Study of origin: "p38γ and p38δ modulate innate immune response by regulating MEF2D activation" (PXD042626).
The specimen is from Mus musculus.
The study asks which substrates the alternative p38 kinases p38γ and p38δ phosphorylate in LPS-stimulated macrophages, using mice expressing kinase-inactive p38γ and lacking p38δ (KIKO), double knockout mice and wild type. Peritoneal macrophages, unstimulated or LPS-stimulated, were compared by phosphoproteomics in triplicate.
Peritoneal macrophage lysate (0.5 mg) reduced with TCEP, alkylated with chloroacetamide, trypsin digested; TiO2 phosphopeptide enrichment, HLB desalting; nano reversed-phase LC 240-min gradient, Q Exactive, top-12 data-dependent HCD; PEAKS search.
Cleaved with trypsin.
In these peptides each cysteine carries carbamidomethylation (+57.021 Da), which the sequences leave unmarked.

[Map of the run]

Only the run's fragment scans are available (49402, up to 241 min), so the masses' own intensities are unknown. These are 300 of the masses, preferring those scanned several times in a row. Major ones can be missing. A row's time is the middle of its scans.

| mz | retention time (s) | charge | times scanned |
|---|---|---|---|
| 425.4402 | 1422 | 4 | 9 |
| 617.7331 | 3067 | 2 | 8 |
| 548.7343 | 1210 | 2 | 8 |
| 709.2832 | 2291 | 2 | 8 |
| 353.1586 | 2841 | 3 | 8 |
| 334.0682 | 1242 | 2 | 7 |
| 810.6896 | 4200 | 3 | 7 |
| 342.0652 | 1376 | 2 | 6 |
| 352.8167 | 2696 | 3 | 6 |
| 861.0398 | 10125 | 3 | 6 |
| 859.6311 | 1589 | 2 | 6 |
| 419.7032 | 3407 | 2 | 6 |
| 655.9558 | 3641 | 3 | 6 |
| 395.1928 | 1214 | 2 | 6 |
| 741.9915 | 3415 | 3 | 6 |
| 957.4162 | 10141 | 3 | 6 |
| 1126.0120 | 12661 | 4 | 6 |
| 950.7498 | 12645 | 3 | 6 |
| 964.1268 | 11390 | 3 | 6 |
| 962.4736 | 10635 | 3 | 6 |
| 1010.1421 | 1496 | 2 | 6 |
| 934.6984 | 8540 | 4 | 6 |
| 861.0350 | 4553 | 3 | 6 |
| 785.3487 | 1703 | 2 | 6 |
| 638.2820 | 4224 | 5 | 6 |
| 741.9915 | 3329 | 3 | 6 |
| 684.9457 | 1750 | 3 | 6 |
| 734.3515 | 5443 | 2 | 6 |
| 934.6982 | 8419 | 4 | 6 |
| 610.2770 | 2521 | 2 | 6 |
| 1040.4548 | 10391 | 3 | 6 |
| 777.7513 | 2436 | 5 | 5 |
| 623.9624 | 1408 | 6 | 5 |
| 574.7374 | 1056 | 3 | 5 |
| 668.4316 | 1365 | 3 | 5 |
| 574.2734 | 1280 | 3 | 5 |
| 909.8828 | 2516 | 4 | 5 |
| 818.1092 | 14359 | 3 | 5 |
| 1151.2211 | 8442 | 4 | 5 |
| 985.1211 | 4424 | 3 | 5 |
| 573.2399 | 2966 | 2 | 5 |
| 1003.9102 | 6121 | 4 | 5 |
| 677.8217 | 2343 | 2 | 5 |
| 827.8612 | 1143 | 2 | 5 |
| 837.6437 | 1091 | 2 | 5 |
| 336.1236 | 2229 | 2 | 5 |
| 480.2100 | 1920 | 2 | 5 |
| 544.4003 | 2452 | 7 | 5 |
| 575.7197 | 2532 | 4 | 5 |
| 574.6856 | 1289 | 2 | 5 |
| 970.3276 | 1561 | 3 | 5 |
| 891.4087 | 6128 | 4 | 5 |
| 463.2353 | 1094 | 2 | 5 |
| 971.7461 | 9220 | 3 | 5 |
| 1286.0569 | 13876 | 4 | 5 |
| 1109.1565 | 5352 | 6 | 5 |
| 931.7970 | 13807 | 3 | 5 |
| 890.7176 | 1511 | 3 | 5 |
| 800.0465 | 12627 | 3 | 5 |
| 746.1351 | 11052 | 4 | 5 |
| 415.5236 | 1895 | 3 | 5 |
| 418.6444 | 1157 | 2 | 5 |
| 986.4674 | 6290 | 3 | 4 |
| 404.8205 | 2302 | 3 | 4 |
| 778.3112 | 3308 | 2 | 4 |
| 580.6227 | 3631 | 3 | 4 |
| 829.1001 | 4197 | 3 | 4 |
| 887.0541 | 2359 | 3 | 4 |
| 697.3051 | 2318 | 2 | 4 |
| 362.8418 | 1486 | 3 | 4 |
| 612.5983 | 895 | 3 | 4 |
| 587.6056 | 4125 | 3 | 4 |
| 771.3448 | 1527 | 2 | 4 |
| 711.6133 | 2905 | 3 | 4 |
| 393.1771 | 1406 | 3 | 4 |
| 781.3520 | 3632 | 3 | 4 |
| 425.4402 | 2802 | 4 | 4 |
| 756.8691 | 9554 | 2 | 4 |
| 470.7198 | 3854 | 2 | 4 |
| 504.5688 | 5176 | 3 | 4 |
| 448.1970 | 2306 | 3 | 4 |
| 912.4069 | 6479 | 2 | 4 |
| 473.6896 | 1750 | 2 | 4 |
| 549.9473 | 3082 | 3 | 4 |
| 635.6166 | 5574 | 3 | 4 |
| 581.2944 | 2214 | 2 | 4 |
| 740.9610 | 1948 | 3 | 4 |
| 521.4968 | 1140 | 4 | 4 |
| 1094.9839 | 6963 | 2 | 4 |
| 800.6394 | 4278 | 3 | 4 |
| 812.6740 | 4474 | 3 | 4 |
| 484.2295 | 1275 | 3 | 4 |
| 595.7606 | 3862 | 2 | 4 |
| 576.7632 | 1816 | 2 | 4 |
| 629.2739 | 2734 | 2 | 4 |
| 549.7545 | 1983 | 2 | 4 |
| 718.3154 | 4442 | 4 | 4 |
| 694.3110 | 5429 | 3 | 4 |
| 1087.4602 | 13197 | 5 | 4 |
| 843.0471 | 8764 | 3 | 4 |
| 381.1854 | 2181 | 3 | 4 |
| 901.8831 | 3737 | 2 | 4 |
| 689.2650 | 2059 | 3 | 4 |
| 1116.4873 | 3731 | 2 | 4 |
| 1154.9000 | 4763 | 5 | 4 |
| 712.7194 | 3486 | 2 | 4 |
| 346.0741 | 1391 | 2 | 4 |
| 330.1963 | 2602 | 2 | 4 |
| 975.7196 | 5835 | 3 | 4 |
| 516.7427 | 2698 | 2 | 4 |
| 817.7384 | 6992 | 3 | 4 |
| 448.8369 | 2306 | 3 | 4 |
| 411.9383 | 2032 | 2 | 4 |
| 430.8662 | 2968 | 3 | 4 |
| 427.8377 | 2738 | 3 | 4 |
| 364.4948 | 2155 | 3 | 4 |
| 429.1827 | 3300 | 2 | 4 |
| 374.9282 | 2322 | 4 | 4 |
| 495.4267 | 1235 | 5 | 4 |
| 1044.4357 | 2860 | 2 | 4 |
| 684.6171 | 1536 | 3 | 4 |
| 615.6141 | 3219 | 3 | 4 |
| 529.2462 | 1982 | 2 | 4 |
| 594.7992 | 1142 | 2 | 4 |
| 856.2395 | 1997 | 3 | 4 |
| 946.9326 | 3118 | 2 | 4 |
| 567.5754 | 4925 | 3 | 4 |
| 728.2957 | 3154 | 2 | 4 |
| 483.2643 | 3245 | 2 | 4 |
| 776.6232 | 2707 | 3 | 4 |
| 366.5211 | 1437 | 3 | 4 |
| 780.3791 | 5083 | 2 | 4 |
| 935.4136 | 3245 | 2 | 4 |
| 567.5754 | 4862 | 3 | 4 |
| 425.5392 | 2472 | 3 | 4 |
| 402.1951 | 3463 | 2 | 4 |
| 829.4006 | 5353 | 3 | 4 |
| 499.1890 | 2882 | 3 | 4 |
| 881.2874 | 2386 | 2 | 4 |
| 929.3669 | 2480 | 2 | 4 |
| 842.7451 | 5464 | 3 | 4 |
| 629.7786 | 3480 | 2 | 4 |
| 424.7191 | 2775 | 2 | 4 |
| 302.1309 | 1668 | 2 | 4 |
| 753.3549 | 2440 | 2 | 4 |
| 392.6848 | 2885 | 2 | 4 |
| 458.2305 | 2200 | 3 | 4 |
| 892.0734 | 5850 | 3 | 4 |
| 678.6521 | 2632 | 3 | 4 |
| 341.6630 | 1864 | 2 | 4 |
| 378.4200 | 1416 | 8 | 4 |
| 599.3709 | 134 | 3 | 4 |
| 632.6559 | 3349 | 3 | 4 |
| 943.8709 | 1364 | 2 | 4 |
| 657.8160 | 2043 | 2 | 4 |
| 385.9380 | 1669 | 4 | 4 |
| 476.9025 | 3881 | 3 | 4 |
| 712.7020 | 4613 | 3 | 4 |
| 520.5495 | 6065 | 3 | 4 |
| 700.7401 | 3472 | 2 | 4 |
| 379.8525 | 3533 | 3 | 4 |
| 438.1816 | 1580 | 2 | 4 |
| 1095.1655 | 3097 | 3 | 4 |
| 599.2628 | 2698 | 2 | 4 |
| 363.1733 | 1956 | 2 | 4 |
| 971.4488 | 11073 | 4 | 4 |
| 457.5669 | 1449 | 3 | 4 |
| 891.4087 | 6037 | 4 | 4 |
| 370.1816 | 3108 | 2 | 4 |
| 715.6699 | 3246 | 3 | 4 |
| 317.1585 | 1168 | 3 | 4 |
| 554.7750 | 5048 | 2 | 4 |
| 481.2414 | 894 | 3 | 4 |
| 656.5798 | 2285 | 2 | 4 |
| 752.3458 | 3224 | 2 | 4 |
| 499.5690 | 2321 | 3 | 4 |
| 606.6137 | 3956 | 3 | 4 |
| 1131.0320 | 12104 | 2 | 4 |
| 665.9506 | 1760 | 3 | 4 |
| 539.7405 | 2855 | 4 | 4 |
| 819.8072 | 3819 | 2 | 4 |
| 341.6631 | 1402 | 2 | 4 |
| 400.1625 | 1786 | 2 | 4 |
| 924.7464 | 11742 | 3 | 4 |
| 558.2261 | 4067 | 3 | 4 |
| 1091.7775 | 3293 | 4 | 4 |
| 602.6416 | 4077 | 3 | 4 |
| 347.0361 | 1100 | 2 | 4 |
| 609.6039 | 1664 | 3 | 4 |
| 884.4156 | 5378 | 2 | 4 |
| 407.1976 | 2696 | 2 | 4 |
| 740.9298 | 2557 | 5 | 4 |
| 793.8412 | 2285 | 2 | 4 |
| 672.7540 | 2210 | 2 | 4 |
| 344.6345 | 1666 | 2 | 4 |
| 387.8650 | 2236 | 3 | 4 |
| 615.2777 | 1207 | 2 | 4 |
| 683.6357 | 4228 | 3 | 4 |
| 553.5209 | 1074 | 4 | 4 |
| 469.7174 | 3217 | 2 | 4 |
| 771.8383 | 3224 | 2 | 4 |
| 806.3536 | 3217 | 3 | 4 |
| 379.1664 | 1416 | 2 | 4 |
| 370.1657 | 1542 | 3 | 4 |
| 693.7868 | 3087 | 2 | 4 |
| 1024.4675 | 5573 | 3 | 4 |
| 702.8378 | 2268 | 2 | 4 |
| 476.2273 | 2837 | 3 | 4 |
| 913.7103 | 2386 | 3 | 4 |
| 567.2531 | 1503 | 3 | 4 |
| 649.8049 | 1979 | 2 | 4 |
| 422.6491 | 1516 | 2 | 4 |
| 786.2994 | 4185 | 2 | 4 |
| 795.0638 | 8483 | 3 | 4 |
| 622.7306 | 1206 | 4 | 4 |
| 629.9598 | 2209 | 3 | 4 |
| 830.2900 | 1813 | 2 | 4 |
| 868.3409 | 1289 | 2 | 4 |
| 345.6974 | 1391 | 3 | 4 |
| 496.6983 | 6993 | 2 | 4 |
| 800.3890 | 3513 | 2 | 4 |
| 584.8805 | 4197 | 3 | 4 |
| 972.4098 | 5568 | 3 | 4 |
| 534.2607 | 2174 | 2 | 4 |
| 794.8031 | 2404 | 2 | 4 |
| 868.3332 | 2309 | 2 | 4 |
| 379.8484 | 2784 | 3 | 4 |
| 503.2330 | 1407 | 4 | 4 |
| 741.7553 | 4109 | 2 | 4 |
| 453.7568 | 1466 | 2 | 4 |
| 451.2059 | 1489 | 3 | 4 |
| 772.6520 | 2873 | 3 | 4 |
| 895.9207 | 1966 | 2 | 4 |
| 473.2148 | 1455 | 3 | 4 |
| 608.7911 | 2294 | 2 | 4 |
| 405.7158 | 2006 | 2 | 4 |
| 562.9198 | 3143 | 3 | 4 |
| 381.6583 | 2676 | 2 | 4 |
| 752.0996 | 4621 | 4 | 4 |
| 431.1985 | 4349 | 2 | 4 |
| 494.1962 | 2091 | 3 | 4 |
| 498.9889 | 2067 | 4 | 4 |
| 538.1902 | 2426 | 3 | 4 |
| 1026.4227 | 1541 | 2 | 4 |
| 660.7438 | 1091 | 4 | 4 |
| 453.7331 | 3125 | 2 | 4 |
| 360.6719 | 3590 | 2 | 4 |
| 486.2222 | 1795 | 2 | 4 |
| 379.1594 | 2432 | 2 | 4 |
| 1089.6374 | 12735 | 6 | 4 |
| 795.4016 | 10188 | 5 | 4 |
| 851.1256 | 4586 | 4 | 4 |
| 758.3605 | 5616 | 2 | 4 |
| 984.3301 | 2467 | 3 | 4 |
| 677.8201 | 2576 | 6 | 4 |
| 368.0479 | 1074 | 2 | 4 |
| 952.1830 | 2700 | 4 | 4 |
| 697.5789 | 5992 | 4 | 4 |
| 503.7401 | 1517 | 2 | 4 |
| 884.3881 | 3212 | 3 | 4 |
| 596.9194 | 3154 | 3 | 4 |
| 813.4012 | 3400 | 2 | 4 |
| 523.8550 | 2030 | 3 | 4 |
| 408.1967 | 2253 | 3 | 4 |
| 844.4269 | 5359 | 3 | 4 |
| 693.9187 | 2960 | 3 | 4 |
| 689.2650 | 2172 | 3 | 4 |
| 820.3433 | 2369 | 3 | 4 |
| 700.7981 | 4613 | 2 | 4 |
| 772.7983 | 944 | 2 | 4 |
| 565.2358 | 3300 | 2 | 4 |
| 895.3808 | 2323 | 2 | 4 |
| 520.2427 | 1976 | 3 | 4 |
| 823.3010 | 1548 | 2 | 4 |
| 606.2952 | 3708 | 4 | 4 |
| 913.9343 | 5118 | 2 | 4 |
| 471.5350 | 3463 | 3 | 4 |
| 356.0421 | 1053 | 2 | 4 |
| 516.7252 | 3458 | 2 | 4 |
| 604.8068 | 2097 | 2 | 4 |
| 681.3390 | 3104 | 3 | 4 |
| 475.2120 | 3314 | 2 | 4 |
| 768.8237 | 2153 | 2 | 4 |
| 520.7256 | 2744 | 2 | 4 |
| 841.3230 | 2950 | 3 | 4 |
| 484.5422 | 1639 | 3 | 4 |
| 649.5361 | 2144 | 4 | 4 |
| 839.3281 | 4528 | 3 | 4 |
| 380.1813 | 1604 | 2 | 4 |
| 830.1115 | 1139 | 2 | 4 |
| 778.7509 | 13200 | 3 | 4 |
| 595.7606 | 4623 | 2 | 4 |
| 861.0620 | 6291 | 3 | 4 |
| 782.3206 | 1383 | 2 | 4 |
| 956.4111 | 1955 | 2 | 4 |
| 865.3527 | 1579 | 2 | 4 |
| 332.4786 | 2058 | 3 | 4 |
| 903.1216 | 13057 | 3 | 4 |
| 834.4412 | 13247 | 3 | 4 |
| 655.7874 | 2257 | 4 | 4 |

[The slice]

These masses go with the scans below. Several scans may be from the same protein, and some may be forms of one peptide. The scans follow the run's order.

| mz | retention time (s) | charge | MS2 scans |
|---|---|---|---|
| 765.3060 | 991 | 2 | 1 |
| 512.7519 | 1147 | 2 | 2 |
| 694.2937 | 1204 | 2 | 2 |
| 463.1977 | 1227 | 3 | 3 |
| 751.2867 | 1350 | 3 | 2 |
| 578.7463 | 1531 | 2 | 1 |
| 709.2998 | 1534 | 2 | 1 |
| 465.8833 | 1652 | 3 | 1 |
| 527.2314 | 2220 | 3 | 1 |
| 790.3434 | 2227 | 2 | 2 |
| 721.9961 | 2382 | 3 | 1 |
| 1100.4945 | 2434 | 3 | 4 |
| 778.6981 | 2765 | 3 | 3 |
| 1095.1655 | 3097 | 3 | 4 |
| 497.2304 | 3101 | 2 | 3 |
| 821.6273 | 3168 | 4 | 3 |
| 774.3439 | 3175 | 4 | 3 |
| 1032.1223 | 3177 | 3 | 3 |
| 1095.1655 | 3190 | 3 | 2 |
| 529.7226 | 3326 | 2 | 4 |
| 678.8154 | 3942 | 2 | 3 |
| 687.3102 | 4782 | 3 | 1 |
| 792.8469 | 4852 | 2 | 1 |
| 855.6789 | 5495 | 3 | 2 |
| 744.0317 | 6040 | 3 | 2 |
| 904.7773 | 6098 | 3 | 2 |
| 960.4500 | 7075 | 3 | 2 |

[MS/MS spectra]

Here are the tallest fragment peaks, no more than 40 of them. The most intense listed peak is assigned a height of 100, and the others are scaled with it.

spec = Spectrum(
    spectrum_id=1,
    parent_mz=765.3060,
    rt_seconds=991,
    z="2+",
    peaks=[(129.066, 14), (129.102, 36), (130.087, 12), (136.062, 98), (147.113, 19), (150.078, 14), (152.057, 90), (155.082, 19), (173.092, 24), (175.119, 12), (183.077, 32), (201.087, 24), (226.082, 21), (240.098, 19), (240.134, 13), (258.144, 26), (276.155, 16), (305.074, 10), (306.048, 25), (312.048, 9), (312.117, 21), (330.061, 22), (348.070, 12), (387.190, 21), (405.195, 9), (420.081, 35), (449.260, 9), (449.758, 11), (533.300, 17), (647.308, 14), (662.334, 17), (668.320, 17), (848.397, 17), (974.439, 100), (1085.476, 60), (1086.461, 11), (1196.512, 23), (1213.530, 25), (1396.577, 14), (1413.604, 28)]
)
Peptide candidates:
1. EAEQGS(ph)GEEKEEK [99%]
Protein: ATP-binding cassette sub-family F member 1 (Abcf1, Q6P542)
Annotation:
974.44	y9-H3PO4
129.10	y1-H2O
183.08	b2-H2O
258.14	y2-H2O
201.09	b2
173.09	a2
387.19	y3-H2O
312.12	b3-H2O
147.11	y1
662.33	y5
848.40	y7
533.30	y4
276.16	y2
130.09	y1-NH3
405.20	y3

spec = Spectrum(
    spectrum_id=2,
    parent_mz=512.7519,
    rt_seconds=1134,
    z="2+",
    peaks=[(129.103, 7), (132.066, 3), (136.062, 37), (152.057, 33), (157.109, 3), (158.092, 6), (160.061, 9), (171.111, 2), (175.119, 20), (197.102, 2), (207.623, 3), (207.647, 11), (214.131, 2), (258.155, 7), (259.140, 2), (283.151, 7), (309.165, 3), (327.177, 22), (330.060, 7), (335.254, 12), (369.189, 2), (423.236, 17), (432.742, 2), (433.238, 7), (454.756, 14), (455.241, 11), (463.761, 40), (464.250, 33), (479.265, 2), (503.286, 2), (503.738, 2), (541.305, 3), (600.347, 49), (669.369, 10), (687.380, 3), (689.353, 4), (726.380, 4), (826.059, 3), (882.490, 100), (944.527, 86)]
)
Peptide candidates:
1. RTS(ph)PVQTR [95%]
Protein: FAS-associated factor 1 (Faf1, P54731)
Annotation:
600.35	y5
463.76	precursor-H3PO4 2+
327.18	b3-H3PO4
175.12	y1
669.37	y6-H3PO4
258.16	b2
158.09	y1-NH3
157.11	y1-H2O
503.74	precursor-H2O 2+
503.29	y4
259.14	y2-NH3

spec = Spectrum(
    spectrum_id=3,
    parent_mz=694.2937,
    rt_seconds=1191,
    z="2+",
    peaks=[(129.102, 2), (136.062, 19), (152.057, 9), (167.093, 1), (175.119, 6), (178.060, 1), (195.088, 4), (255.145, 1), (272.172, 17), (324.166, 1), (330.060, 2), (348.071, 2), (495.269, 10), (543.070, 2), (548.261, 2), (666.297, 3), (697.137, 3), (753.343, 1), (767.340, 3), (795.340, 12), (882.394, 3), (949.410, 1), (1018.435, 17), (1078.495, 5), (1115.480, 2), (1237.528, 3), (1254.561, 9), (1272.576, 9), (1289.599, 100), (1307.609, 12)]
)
Peptide candidates:
1. GHGREEEPGS(ph)PR [99%]
Protein: Tumor suppressor candidate gene 1 protein homolog (Tusc1, Q673H1)
Annotation:
1018.44	b10-H3PO4
272.17	y2
795.34	b7
495.27	y5-H3PO4
175.12	y1
195.09	b2
666.30	b6
767.34	a7
882.39	y8-H3PO4
1115.48	b11-H3PO4
548.26	y10-H3PO4 2+
255.15	y2-NH3
167.09	a2
949.41	b9

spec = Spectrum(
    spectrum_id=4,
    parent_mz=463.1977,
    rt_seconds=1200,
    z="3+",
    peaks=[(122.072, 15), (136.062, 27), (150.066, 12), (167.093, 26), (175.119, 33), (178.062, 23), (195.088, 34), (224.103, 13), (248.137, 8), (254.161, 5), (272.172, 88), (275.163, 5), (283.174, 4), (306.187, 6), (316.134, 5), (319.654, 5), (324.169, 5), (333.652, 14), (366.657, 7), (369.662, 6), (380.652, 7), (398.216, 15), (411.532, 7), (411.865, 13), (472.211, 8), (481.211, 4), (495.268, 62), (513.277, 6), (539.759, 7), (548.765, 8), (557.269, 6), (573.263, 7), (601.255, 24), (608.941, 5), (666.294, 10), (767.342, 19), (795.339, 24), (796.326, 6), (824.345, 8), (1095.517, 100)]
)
The same neutral mass as scan 3, in a different charge state and at about the same time. The peaks in common include that scan's b2, b6, b7, y1 and y2.
Peptide candidates:
1. GHGREEEPGS(ph)PR [99%]
Protein: Tumor suppressor candidate gene 1 protein homolog (Tusc1, Q673H1)
Annotation:
1095.52	y10-H3PO4
272.17	y2
495.27	y5-H3PO4
195.09	b2
175.12	y1
167.09	a2
795.34	b7
767.34	a7
398.22	y4-H3PO4
333.65	b6 2+
666.29	b6
248.14	y5-H3PO4 2+
254.16	y2-H2O

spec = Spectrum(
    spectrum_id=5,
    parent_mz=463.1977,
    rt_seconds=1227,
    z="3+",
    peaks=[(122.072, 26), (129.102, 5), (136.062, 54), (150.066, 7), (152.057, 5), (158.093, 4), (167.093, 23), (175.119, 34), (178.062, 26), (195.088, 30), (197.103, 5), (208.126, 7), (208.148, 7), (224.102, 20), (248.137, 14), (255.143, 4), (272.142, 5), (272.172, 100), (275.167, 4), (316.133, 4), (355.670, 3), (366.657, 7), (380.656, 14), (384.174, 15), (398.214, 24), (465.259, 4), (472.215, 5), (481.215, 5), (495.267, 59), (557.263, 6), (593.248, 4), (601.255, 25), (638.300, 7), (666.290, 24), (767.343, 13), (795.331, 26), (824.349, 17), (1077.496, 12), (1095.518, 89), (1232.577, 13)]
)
The same precursor as scan 4 and at about the same time. Shared peaks include that scan's b2, b6, b7, y1 and y2.
Peptide candidates:
1. GHGREEEPGS(ph)PR [99%]
Protein: Tumor suppressor candidate gene 1 protein homolog (Tusc1, Q673H1)
Annotation:
272.17	y2
1095.52	y10-H3PO4
495.27	y5-H3PO4
175.12	y1
195.09	b2
795.33	b7
666.29	b6
398.21	y4-H3PO4
167.09	a2
248.14	y5-H3PO4 2+
767.34	a7
1232.58	y11-H3PO4
638.30	a6
472.22	internal-GREE
593.25	y5
158.09	y1-NH3
255.14	y2-NH3

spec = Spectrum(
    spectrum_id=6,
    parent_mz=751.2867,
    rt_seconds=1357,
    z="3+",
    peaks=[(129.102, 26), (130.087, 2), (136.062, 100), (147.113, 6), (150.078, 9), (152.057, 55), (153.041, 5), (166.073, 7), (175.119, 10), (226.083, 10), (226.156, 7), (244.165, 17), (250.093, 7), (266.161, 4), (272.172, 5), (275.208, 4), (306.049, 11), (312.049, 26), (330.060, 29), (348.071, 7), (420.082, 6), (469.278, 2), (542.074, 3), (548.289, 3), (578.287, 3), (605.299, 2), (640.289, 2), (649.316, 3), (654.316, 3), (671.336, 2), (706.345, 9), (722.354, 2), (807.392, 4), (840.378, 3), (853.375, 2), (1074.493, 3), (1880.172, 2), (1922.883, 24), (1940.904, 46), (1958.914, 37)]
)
Peptide candidates: none found

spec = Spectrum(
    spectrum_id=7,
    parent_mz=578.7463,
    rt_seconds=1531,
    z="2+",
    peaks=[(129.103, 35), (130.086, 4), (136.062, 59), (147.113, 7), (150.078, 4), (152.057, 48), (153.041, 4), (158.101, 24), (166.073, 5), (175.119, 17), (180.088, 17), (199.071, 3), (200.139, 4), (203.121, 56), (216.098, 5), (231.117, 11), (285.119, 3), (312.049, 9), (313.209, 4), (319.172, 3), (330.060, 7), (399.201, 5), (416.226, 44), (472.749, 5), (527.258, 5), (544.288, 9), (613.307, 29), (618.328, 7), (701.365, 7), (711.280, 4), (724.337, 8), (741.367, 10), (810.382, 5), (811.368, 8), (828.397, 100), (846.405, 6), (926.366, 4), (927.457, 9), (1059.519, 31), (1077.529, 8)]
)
Peptide candidates:
1. MVSQS(ph)QPGSR [98%]
Protein: CLIP-associating protein 2 (Clasp2, Q8BRT1)
Annotation:
828.40	y8-H3PO4
203.12	a2
416.23	y4
613.31	y6-H3PO4
175.12	y1
231.12	b2
741.37	y7-H3PO4
927.46	y9-H3PO4
544.29	y5
399.20	y4-NH3
216.10	internal-SQ
527.26	y5-NH3
926.37	y8
711.28	y6
319.17	y3

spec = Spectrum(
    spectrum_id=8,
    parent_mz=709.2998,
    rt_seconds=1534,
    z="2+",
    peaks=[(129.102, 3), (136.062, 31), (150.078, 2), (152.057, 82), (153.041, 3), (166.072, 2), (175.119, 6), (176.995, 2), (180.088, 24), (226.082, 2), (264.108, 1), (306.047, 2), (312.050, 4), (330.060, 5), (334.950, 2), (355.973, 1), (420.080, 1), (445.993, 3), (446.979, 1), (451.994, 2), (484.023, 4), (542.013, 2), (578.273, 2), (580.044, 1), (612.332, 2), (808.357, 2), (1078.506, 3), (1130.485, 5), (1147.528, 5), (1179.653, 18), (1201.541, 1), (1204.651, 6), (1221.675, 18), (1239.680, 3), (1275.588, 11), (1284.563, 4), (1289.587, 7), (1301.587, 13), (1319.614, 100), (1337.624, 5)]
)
Peptide candidates:
1. TAS(ph)GGRTEQGMSR [55%]
2. T(ph)ASGGRTEQGMSR [35%]
Localization is not certain.
Protein: Serine/threonine-protein kinase TAO1 (Taok1, Q5F2E8)
Annotation under the best match:
175.12	y1
1147.53	y11-H3PO4
1078.51	y10
808.36	y7
578.27	y5

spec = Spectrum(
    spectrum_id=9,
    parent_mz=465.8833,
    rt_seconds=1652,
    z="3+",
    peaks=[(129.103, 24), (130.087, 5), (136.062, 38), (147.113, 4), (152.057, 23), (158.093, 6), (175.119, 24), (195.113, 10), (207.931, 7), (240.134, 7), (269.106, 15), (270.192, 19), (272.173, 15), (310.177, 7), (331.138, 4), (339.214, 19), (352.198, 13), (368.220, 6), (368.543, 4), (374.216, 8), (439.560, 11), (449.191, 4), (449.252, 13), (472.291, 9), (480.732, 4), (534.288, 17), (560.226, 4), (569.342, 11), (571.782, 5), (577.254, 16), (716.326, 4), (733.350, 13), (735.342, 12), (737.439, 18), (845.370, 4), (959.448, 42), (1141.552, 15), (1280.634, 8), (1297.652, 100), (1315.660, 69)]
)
Peptide candidates:
1. RLS(ph)PERQNCR [99%]
Protein: Kinesin family member 13B (Kif13b, A0A286YCV9)
Annotation:
959.45	y7
175.12	y1
339.21	b3-H3PO4
270.19	b2
577.25	y4
1141.55	y9-H3PO4
733.35	y5
158.09	y1-NH3
449.19	y3
716.33	y5-NH3
845.37	y6-NH3
560.23	y4-NH3

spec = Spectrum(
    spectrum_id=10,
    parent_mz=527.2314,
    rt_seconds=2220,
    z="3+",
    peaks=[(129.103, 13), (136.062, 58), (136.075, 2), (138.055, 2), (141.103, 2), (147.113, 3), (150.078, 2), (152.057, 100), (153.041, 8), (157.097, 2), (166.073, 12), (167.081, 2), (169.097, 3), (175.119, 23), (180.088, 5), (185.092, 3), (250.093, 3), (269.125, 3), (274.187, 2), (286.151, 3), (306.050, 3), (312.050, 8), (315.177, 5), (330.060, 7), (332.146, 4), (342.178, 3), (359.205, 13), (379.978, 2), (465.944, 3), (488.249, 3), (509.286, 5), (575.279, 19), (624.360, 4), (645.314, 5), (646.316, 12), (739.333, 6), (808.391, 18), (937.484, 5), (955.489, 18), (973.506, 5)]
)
Peptide candidates:
1. SSTHASVS(ph)PASEPSR [60%]
2. SSTHAS(ph)VSPASEPSR [20%]
Localization is not certain.
Protein: Zinc finger CCCH-type antiviral protein 1 (Zc3hav1, Q3UPF5)
Annotation under the best match:
175.12	y1
575.28	y5
359.21	y3
646.32	y6
739.33	b8-H3PO4
342.18	y3-NH3
488.25	y4

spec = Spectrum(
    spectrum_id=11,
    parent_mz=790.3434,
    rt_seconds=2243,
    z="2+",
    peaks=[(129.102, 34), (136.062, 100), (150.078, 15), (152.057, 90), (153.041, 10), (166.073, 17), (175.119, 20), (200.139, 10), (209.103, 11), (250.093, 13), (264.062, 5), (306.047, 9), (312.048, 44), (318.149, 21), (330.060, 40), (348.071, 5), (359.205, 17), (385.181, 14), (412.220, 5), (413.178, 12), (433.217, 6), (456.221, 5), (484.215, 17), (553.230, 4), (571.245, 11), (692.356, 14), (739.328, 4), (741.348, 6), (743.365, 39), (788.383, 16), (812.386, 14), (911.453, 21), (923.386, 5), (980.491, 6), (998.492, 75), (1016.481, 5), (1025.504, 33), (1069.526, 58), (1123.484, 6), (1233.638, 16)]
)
Peptide candidates:
1. SSTHASVS(ph)PASEPSR [99%]
Protein: Zinc finger CCCH-type antiviral protein 1 (Zc3hav1, Q3UPF5)
Annotation:
998.49	y10-H3PO4
1069.53	y11-H3PO4
743.37	y7
911.45	y9-H3PO4
175.12	y1
484.22	b5
359.21	y3
385.18	a4
812.39	y8-H3PO4
413.18	b4
571.25	b6
741.35	precursor-H3PO4 2+
456.22	a5

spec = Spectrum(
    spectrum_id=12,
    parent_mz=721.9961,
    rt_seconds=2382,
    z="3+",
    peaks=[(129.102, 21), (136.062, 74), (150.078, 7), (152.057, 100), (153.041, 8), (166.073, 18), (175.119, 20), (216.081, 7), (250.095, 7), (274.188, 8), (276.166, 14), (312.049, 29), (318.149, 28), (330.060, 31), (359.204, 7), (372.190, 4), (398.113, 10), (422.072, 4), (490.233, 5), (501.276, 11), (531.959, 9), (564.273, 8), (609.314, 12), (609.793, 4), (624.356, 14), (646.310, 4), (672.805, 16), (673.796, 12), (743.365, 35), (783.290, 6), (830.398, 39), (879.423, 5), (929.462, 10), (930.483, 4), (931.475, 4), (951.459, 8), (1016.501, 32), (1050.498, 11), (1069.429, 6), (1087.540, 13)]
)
Compared with scan 11, this peptide measures about 584.29 Da heavier. The peaks in common include scan 11's y1, y3 and y7.
Peptide candidates:
1. ASGS(ph)PGKSSTHASVSPASEPSR [55%]
2. ASGSPGKSS(ph)THASVSPASEPSR [10%]
3. ASGSPGKS(ph)STHASVSPASEPSR [10%]
4. AS(ph)GSPGKSSTHASVSPASEPSR [10%]
Localization is not certain.
Protein: Zinc finger CCCH-type antiviral protein 1 (Zc3hav1, Q3UPF5)
Annotation under the best match:
830.40	y8
743.37	y7
1016.50	y10
175.12	y1
1087.54	y11
1050.50	b12-H3PO4
929.46	y9
359.20	y3
490.23	b11-H3PO4 2+
372.19	y7 2+
646.31	y6

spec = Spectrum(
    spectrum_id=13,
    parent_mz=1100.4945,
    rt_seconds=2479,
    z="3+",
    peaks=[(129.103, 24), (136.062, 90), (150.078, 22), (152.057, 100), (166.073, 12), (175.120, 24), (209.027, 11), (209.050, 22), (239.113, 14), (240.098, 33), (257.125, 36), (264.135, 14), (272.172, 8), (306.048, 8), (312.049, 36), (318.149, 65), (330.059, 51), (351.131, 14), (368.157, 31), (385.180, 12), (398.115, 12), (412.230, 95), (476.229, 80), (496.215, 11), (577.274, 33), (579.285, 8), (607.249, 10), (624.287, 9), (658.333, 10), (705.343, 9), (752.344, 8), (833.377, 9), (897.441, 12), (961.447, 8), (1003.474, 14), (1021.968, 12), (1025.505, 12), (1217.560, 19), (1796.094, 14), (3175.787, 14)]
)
Peptide candidates:
1. S(ph)PSPPQQQQQQQQQQQQQQQQQTPGM(ox)R [65%]
2. SPS(ph)PPQQQQQQQQQQQQQQQQQTPGM(ox)R [15%]
3. S(ph)PSPPQQQQQQQQQQQQQQQQQTP(ox)GMR [5%]
Localization is not certain.
Protein: Rho GTPase-activating protein 17 (Arhgap17, Q3UIA2)
Annotation under the best match:
412.23	y4-CH4SO
476.23	y4
577.27	y5
175.12	y1
1217.56	y10
1025.51	y9-CH4SO
833.38	y7
705.34	y6
961.45	y8

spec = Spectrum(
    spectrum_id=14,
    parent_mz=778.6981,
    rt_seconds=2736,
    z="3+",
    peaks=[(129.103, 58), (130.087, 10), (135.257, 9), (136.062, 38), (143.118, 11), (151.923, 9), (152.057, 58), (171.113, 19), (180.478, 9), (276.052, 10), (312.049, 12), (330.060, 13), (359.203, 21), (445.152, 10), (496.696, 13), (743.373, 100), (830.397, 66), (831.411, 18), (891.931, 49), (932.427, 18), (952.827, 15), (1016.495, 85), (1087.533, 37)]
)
Peptide candidates:
1. VAASGS(ph)PGKSSTHASVSPASEPSR [40%]
2. VAAS(ph)GSPGKSSTHASVSPASEPSR [15%]
3. VAASGSPGKSS(ph)THASVSPASEPSR [15%]
4. VAASGSPGKS(ph)STHASVSPASEPSR [15%]
Localization is not certain.
Protein: Zinc finger CCCH-type antiviral protein 1 (Zc3hav1, Q3UPF5)
Annotation under the best match:
743.37	y7
1016.50	y10
830.40	y8
1087.53	y11
359.20	y3
171.11	b2
831.41	b19-H3PO4 2+
143.12	a2

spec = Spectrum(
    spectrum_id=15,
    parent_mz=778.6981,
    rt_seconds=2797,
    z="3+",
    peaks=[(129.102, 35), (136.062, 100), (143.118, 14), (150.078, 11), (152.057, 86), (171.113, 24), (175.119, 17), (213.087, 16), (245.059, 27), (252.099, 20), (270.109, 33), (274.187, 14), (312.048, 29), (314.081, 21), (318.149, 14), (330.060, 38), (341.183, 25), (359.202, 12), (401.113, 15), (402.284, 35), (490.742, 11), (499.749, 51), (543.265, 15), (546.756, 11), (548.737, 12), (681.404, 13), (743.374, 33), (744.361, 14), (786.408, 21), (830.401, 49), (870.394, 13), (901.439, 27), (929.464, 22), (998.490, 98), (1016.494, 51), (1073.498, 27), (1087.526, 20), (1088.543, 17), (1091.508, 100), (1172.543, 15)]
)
Peptide candidates:
1. VAASGS(ph)PGKSSTHASVSPASEPSR [30%]
2. VAAS(ph)GSPGKSSTHASVSPASEPSR [20%]
3. VAASGSPGKSST(ph)HASVSPASEPSR [15%]
4. VAASGSPGKSS(ph)THASVSPASEPSR [10%]
Localization is not certain.
Protein: Zinc finger CCCH-type antiviral protein 1 (Zc3hav1, Q3UPF5), if the peptide is right
Annotation under the best match:
998.49	y10-H2O
499.75	y10-H2O 2+
1016.49	y10
830.40	y8
743.37	y7
1073.50	y22-H2O 2+
171.11	b2
929.46	y9
1087.53	y11
175.12	y1
143.12	a2
359.20	y3

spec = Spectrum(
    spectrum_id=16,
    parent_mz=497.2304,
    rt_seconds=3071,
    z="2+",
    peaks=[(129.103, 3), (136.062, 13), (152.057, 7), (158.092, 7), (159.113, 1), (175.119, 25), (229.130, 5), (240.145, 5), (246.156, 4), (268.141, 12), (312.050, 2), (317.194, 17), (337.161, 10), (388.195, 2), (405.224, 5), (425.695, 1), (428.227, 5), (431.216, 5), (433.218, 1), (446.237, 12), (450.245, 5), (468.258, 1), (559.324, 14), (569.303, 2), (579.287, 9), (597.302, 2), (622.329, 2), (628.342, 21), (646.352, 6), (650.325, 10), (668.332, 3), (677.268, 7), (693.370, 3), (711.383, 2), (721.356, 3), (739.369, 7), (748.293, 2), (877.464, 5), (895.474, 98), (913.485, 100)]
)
Peptide candidates:
1. (pyro)-QRS(ph)LEAAR [99%]
Protein: Intersectin-1 (Itsn1, Q9Z0R4)
Annotation:
175.12	y1
628.34	y6-H3PO4
317.19	y3
559.32	y5
268.14	b2
446.24	y4
337.16	b3-H3PO4
650.33	b6-H3PO4
579.29	b5-H3PO4
677.27	b5
158.09	y1-NH3
240.15	a2
450.25	b4-H3PO4
428.23	y4-H2O
229.13	y2-NH3
246.16	y2
721.36	b7-H3PO4

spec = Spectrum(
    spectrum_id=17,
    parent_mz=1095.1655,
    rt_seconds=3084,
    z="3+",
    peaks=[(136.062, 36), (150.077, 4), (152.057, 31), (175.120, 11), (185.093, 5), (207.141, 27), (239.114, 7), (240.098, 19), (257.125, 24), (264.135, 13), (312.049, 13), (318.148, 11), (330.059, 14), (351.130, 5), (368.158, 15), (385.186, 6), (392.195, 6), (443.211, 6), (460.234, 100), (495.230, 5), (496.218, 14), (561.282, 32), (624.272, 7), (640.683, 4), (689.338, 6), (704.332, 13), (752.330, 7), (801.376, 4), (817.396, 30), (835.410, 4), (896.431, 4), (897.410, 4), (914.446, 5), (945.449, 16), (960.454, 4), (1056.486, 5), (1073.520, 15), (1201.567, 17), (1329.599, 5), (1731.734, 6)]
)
Peptide candidates:
1. SPS(ph)PPQQQQQQQQQQQQQQQQQTPGMR [80%]
2. S(ph)PSPPQQQQQQQQQQQQQQQQQTPGMR [10%]
Localization is not certain.
Protein: Rho GTPase-activating protein 17 (Arhgap17, Q3UIA2)
Annotation under the best match:
460.23	y4
561.28	y5
817.40	y7
257.13	internal-QQ
1201.57	y10
945.45	y8
1073.52	y9
704.33	b7-H3PO4
175.12	y1
689.34	y6
385.19	internal-QQQ
443.21	y4-NH3
185.09	b2
1056.49	y9-NH3
960.45	b9-H3PO4

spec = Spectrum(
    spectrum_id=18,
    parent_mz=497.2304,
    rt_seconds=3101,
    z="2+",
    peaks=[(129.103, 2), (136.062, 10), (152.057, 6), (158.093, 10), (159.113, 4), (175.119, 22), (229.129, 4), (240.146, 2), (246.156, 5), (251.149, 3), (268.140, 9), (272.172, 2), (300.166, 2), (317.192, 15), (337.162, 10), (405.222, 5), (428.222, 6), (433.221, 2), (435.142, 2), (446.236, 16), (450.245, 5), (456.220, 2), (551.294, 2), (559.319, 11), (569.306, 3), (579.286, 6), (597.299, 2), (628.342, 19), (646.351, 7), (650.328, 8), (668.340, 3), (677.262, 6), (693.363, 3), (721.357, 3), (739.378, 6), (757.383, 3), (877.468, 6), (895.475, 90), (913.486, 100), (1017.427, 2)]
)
The same precursor as scan 16. Recurring here: scan 16's b2, b5, y1, y2, y3, y4 and y5.
Peptide candidates:
1. (pyro)-QRS(ph)LEAAR [99%]
Protein: Intersectin-1 (Itsn1, Q9Z0R4)
Annotation:
175.12	y1
628.34	y6-H3PO4
446.24	y4
317.19	y3
559.32	y5
158.09	y1-NH3
337.16	b3-H3PO4
268.14	b2
650.33	b6-H3PO4
428.22	y4-H2O
579.29	b5-H3PO4
677.26	b5
450.25	b4-H3PO4
246.16	y2
229.13	y2-NH3
721.36	b7-H3PO4
240.15	a2
435.14	b3
300.17	y3-NH3

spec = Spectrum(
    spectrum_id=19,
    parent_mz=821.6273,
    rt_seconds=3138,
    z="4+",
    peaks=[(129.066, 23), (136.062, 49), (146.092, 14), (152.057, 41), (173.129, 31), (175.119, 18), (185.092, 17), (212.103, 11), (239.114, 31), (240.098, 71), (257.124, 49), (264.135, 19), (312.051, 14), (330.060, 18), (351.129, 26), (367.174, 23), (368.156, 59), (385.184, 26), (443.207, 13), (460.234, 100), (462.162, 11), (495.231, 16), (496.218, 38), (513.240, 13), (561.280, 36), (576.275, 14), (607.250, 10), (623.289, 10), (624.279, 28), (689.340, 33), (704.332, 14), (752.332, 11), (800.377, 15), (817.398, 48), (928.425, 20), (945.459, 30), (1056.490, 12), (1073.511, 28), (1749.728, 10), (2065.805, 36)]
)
Peptide candidates:
1. SPS(ph)PPQQQQQQQQQQQQQQQQQTPGMR [85%]
2. S(ph)PSPPQQQQQQQQQQQQQQQQQTPGMR [5%]
Localization is not certain.
Protein: Rho GTPase-activating protein 17 (Arhgap17, Q3UIA2)
Annotation under the best match:
460.23	y4
817.40	y7
561.28	y5
689.34	y6
945.46	y8
1073.51	y9
385.18	internal-QQQ
928.43	y8-NH3
175.12	y1
185.09	b2
800.38	y7-NH3
576.28	b6-H3PO4
704.33	b7-H3PO4
513.24	internal-QQQQ
443.21	y4-NH3
1056.49	y9-NH3

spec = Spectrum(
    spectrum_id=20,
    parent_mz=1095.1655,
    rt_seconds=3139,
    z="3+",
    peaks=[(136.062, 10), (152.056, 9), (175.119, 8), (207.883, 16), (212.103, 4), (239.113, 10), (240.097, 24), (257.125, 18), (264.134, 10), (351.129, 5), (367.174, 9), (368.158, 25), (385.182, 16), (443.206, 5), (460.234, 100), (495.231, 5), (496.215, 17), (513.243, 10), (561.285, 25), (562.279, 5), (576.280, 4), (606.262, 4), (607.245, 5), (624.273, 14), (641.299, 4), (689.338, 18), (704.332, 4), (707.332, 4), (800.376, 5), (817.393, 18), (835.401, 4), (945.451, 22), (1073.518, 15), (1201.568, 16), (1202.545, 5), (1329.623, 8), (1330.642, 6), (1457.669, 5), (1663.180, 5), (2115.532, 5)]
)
Peptide candidates:
1. SPS(ph)PPQQQQQQQQQQQQQQQQQTPGMR [45%]
2. S(ph)PSPPQQQQQQQQQQQQQQQQQTPGMR [45%]
Localization is not certain.
Protein: Rho GTPase-activating protein 17 (Arhgap17, Q3UIA2)
Annotation under the best match:
460.23	y4
561.29	y5
945.45	y8
257.13	internal-QQ
817.39	y7
689.34	y6
1201.57	y10
385.18	internal-QQQ
1073.52	y9
513.24	internal-QQQQ
175.12	y1
1329.62	y11
443.21	y4-NH3
800.38	y7-NH3
1457.67	y12
704.33	b7-H3PO4
576.28	b6-H3PO4

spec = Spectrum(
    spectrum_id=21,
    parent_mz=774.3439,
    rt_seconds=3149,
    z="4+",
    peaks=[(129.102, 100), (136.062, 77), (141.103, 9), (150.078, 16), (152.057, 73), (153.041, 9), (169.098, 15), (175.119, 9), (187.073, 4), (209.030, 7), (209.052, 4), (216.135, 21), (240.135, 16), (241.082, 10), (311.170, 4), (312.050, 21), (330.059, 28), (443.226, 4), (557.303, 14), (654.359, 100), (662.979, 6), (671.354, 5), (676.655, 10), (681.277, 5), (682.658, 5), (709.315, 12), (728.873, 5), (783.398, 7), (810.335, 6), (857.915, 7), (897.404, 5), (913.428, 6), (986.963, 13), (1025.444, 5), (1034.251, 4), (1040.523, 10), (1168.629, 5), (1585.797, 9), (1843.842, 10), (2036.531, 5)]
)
Peptide candidates:
1. SKPAAADS(ph)EGEEEEEDTAKEKEPPQQGK [60%]
2. SKPAAADSEGEEEEEDT(ph)AKEKEPPQQGK [25%]
Localization is not certain.
Protein: ATP-binding cassette sub-family F member 1 (Abcf1, Q6P542)
Annotation under the best match:
129.10	y1-H2O
654.36	y6
216.14	b2
240.14	internal-PAA
557.30	y5
1040.52	y9
783.40	y7
913.43	y16-NH3 2+
1168.63	y10
1025.44	b11-H3PO4
443.23	y4-NH3
311.17	internal-PAAA

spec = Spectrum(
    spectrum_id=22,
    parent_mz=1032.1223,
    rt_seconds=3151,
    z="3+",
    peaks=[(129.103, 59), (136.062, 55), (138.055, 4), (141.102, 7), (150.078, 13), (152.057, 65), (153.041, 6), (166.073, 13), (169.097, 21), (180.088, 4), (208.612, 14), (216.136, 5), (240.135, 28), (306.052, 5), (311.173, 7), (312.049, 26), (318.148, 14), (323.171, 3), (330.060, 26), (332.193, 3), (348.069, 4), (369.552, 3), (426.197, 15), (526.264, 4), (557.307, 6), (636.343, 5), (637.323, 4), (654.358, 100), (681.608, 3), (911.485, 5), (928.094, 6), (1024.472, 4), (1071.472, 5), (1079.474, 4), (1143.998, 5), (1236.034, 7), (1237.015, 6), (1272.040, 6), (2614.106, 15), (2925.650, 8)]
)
Peptide candidates:
1. SKPAAADS(ph)EGEEEEEDTAKEKEPPQQGK [60%]
2. SKPAAADSEGEEEEEDT(ph)AKEKEPPQQGK [25%]
Localization is not certain.
Protein: ATP-binding cassette sub-family F member 1 (Abcf1, Q6P542)
Annotation under the best match:
654.36	y6
129.10	y1-H2O
240.14	internal-PAA
426.20	internal-PAAAD
1236.03	y22-H3PO4 2+
311.17	internal-PAAA
557.31	y5
216.14	b2
1144.00	y20 2+
911.49	y8
1079.47	y19 2+
637.32	y6-NH3
323.17	internal-PPQ
332.19	y3

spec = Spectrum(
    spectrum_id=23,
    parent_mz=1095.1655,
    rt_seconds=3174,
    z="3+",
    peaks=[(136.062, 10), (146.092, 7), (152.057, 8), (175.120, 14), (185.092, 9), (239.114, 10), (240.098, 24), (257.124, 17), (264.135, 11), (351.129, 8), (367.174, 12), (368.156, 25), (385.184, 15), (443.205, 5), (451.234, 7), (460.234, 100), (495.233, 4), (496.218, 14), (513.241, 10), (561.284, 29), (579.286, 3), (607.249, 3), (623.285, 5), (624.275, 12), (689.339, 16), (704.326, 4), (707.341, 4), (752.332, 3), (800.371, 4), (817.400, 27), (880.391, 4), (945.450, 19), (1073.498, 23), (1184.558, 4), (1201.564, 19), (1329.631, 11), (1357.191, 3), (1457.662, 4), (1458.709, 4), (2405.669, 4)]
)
Same neutral mass as scan 19, in a different charge state. Shared peaks include that scan's b2, y1, y4, y5, y6, y7, y8 and y9.
Peptide candidates:
1. SPS(ph)PPQQQQQQQQQQQQQQQQQTPGMR [85%]
Protein: Rho GTPase-activating protein 17 (Arhgap17, Q3UIA2)
Annotation:
460.23	y4
561.28	y5
817.40	y7
1073.50	y9
945.45	y8
1201.56	y10
257.12	internal-QQ
689.34	y6
385.18	internal-QQQ
175.12	y1
1329.63	y11
513.24	internal-QQQQ
185.09	b2
443.21	y4-NH3
1184.56	y10-NH3
707.34	internal-PPQQQQ
1457.66	y12
704.33	b7-H3PO4
800.37	y7-NH3
579.29	internal-PPQQQ

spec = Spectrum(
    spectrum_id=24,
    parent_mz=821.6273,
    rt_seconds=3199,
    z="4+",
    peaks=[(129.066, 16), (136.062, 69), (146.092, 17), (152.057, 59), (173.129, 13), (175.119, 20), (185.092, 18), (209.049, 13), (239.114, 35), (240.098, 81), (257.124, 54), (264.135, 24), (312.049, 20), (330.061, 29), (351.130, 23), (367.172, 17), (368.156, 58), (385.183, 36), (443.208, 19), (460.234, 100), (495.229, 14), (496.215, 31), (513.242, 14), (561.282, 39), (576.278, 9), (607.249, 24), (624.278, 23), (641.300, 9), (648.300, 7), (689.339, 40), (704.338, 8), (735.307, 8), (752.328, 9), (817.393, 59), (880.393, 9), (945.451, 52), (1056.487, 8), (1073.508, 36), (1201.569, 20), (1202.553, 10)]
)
Same precursor as scan 19. Recurring here: scan 19's b2, y1, y4, y5, y6, y7, y8 and y9.
Peptide candidates:
1. SPS(ph)PPQQQQQQQQQQQQQQQQQTPGMR [80%]
2. S(ph)PSPPQQQQQQQQQQQQQQQQQTPGMR [10%]
Localization is not certain.
Protein: Rho GTPase-activating protein 17 (Arhgap17, Q3UIA2)
Annotation under the best match:
460.23	y4
817.39	y7
945.45	y8
689.34	y6
561.28	y5
1073.51	y9
385.18	internal-QQQ
1201.57	y10
175.12	y1
443.21	y4-NH3
185.09	b2
513.24	internal-QQQQ
576.28	b6-H3PO4
1056.49	y9-NH3
704.34	b7-H3PO4

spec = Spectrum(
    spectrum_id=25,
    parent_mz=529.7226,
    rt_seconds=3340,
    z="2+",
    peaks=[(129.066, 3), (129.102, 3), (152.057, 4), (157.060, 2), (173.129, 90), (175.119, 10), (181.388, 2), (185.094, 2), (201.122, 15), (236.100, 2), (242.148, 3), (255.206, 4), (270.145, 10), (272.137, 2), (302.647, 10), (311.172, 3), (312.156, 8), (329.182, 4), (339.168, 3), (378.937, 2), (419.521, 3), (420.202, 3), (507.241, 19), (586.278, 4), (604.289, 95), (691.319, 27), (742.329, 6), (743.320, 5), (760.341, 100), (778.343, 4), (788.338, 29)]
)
Peptide candidates:
1. SIS(ph)SPSMNR [98%]
Protein: Kinesin family member 13B (Kif13b, A0A286YCV9)
Annotation:
760.34	y7-H3PO4
604.29	y5
173.13	a2
691.32	y6
201.12	b2
270.15	b3-H3PO4
175.12	y1
302.65	y5 2+
586.28	y5-H2O
420.20	y3
272.14	y2-NH3
185.09	internal-SP

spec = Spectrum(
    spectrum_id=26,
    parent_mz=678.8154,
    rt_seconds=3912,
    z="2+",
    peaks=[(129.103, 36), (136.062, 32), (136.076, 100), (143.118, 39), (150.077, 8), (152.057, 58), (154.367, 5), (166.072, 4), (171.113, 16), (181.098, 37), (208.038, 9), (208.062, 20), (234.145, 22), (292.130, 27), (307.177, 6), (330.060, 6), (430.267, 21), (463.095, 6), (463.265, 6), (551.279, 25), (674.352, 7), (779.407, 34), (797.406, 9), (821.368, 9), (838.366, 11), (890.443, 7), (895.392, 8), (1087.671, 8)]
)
Peptide candidates:
1. AVYQGPGSS(ph)PVKS [70%]
2. AVYQGPGS(ph)SPVKS [20%]
Localization is not certain.
Protein: Catechol O-methyltransferase (Comt, O88587)
Annotation under the best match:
136.08	immonium Y
143.12	a2
234.15	y2
430.27	y4
171.11	b2
838.37	y8
895.39	y9

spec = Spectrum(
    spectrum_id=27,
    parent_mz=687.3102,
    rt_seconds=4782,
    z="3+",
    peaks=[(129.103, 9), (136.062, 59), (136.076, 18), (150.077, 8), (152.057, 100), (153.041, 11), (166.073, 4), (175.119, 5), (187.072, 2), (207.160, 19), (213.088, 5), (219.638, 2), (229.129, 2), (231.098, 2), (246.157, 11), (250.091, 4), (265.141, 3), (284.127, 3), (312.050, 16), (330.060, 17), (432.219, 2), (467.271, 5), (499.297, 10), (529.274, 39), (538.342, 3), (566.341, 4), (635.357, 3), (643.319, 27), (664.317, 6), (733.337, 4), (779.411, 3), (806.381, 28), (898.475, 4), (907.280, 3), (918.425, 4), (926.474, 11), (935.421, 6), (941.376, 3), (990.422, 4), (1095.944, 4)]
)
Peptide candidates:
1. RIS(ph)QVSSGETEYNPGEAR [99%]
Protein: Neurobeachin-like protein 2 (Nbeal2, Q6ZQA0)
Annotation:
529.27	y5
806.38	y7
643.32	y6
136.08	immonium Y
246.16	y2
926.47	b9-H3PO4
935.42	y8
664.32	b5
467.27	b4-H3PO4
175.12	y1
733.34	b6-H2O
566.34	b5-H3PO4
284.13	internal-PGE
265.14	y5 2+
432.22	y4
229.13	y2-NH3

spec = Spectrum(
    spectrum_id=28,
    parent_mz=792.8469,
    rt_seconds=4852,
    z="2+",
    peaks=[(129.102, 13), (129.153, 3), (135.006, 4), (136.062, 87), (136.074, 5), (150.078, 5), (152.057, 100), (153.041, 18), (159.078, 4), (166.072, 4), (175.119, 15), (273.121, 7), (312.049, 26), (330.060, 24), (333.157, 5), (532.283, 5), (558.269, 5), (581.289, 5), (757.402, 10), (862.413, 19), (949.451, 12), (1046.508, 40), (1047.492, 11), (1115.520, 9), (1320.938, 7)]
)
Peptide candidates:
1. TGNVS(ph)PSGCLSQAAR [99%]
Protein: Tumor necrosis factor alpha-induced protein 3 (Tnfaip3, Q60769)
Annotation:
1046.51	y10
862.41	y8
175.12	y1
949.45	y9
1115.52	y11-H3PO4
273.12	b3
532.28	y5
558.27	y11-H3PO4 2+
159.08	b2

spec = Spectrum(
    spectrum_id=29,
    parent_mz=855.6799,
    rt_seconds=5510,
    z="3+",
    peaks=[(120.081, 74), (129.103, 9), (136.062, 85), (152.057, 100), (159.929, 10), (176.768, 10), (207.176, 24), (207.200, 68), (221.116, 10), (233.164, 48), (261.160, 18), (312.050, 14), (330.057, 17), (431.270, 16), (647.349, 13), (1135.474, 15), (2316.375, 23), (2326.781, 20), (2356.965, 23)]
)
Peptide candidates:
1. FLESAAADVS(ph)DEDEDEDTDGRAK [30%]
2. FLES(ph)AAADVSDEDEDEDTDGRAK [25%]
Localization is not certain.
Protein: Striatin (Strn, O55106), if the peptide is right
Annotation under the best match:
120.08	immonium F
233.16	a2
261.16	b2
431.27	y4
1135.47	y10
647.35	y6
129.10	y1-H2O

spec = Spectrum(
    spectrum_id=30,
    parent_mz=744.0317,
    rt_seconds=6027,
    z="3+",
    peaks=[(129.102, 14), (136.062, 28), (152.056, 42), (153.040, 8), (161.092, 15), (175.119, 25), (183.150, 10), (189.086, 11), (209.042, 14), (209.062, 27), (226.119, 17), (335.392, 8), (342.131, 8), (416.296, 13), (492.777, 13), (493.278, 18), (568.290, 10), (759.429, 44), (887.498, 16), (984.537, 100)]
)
Peptide candidates:
1. TSPLKDNPS(ph)PEPQLDDIKR [80%]
2. TS(ph)PLKDNPSPEPQLDDIKR [5%]
Localization is not certain.
Protein: ELL-associated factor 1 (Eaf1, Q9D4C5)
Annotation under the best match:
984.54	y8
759.43	y6
175.12	y1
226.12	internal-PQ
887.50	y7
161.09	a2
416.30	y3
492.78	y8 2+
189.09	b2

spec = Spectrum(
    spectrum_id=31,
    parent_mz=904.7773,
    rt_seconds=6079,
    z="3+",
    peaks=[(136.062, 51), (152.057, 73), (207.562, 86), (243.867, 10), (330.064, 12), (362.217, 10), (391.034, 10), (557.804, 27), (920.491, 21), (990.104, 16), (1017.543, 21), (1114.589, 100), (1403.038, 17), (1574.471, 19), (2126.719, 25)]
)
Peptide candidates:
1. RCSSS(ph)LPPIQAPSHPPPQPPTQPR [20%]
2. RCSS(ph)SLPPIQAPSHPPPQPPTQPR [15%]
3. RCS(ph)SSLPPIQAPSHPPPQPPTQPR [15%]
4. RCSSSLPPIQAPS(ph)HPPPQPPTQPR [5%]
Localization is not certain.
Protein: Rho GTPase-activating protein 17 (Arhgap17, Q3UIA2), if the peptide is right
Annotation under the best match:
1114.59	y10
557.80	y10 2+
920.49	y8
1017.54	y9

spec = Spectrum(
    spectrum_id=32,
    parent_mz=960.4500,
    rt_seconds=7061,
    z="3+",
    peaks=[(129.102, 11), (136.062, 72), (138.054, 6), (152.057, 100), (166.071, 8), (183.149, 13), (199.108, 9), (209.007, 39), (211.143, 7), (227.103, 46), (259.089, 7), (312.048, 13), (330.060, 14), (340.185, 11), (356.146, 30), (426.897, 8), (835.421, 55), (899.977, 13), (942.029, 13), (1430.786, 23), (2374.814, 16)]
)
Peptide candidates:
1. LPEEPS(ph)SEDEQQPEKKLPVTFEDK [30%]
2. LPEEPSS(ph)EDEQQPEKKLPVTFEDK [30%]
Localization is not certain.
Protein: Intersectin-1 (Itsn1, Q9Z0R4), if the peptide is right
Annotation under the best match:
835.42	y7
356.15	internal-PEE
1430.79	y12
183.15	a2
899.98	y15-NH3 2+
129.10	y1-H2O
340.19	b3
211.14	b2

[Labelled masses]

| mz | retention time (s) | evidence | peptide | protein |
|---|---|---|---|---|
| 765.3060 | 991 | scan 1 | EAEQGS(ph)GEEKEEK | Abcf1 |
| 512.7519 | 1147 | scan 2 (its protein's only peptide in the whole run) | RTS(ph)PVQTR | Faf1 (rests on one peptide) |
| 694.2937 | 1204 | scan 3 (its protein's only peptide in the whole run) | GHGREEEPGS(ph)PR | Tusc1 (rests on one peptide) |
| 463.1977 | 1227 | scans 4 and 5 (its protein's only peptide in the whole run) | GHGREEEPGS(ph)PR | Tusc1 (rests on one peptide) |
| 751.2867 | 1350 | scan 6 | unknown | - |
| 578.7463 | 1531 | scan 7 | MVSQS(ph)QPGSR | Clasp2 |
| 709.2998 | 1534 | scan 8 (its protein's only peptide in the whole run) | TAS(ph)GGRTEQGMSR (site uncertain) | Taok1 (rests on one peptide) |
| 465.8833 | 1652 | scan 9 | RLS(ph)PERQNCR | Kif13b |
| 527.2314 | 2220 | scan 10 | SSTHASVS(ph)PASEPSR (site uncertain) | Zc3hav1 |
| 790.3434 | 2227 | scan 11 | SSTHASVS(ph)PASEPSR | Zc3hav1 |
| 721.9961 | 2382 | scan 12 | ASGS(ph)PGKSSTHASVSPASEPSR (site uncertain) | Zc3hav1 |
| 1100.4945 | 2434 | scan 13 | S(ph)PSPPQQQQQQQQQQQQQQQQQTPGM(ox)R (site uncertain) | Arhgap17 |
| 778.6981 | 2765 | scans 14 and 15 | VAASGS(ph)PGKSSTHASVSPASEPSR (site uncertain) | Zc3hav1 |
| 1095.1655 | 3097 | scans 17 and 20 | SPS(ph)PPQQQQQQQQQQQQQQQQQTPGMR (site uncertain) | Arhgap17 |
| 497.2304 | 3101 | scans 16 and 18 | (pyro)-QRS(ph)LEAAR | Itsn1 |
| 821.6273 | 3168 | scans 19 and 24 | SPS(ph)PPQQQQQQQQQQQQQQQQQTPGMR (site uncertain) | Arhgap17 |
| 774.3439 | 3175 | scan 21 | SKPAAADS(ph)EGEEEEEDTAKEKEPPQQGK (site uncertain) | Abcf1 |
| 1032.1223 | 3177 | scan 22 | SKPAAADS(ph)EGEEEEEDTAKEKEPPQQGK (site uncertain) | Abcf1 |
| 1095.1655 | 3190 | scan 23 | SPS(ph)PPQQQQQQQQQQQQQQQQQTPGMR | Arhgap17 |
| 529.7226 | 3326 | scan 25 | SIS(ph)SPSMNR | Kif13b |
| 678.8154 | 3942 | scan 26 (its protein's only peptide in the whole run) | AVYQGPGSS(ph)PVKS (site uncertain) | Comt (rests on one peptide) |
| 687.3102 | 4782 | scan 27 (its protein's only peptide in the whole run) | RIS(ph)QVSSGETEYNPGEAR | Nbeal2 (rests on one peptide) |
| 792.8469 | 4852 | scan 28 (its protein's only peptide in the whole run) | TGNVS(ph)PSGCLSQAAR | Tnfaip3 (rests on one peptide) |
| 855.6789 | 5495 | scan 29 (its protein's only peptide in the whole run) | FLESAAADVS(ph)DEDEDEDTDGRAK (only a guess) | Strn, if the peptide is right (rests on one peptide) |
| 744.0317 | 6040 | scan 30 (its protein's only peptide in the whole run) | TSPLKDNPS(ph)PEPQLDDIKR (site uncertain) | Eaf1 (rests on one peptide) |
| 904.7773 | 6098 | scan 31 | RCSSS(ph)LPPIQAPSHPPPQPPTQPR (only a guess) | Arhgap17, if the peptide is right |
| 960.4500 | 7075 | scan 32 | LPEEPS(ph)SEDEQQPEKKLPVTFEDK (only a guess) | Itsn1, if the peptide is right |

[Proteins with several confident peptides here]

- Scans 1, 21 and 22: 2 peptides of ATP-binding cassette sub-family F member 1 (Abcf1, Q6P542). These scans cover residues 187-214 and 220-232 of its 837 residues.
- Scans 9 and 25: 2 peptides of Kinesin family member 13B (Kif13b, A0A286YCV9). These scans cover residues 643-652 and 1378-1386 of its 1847 residues.
- Scans 10, 11, 12 and 14: 3 peptides of Zinc finger CCCH-type antiviral protein 1 (Zc3hav1, Q3UPF5). These scans cover residues 548-571 of its 946 residues. Scan 15 may belong here too.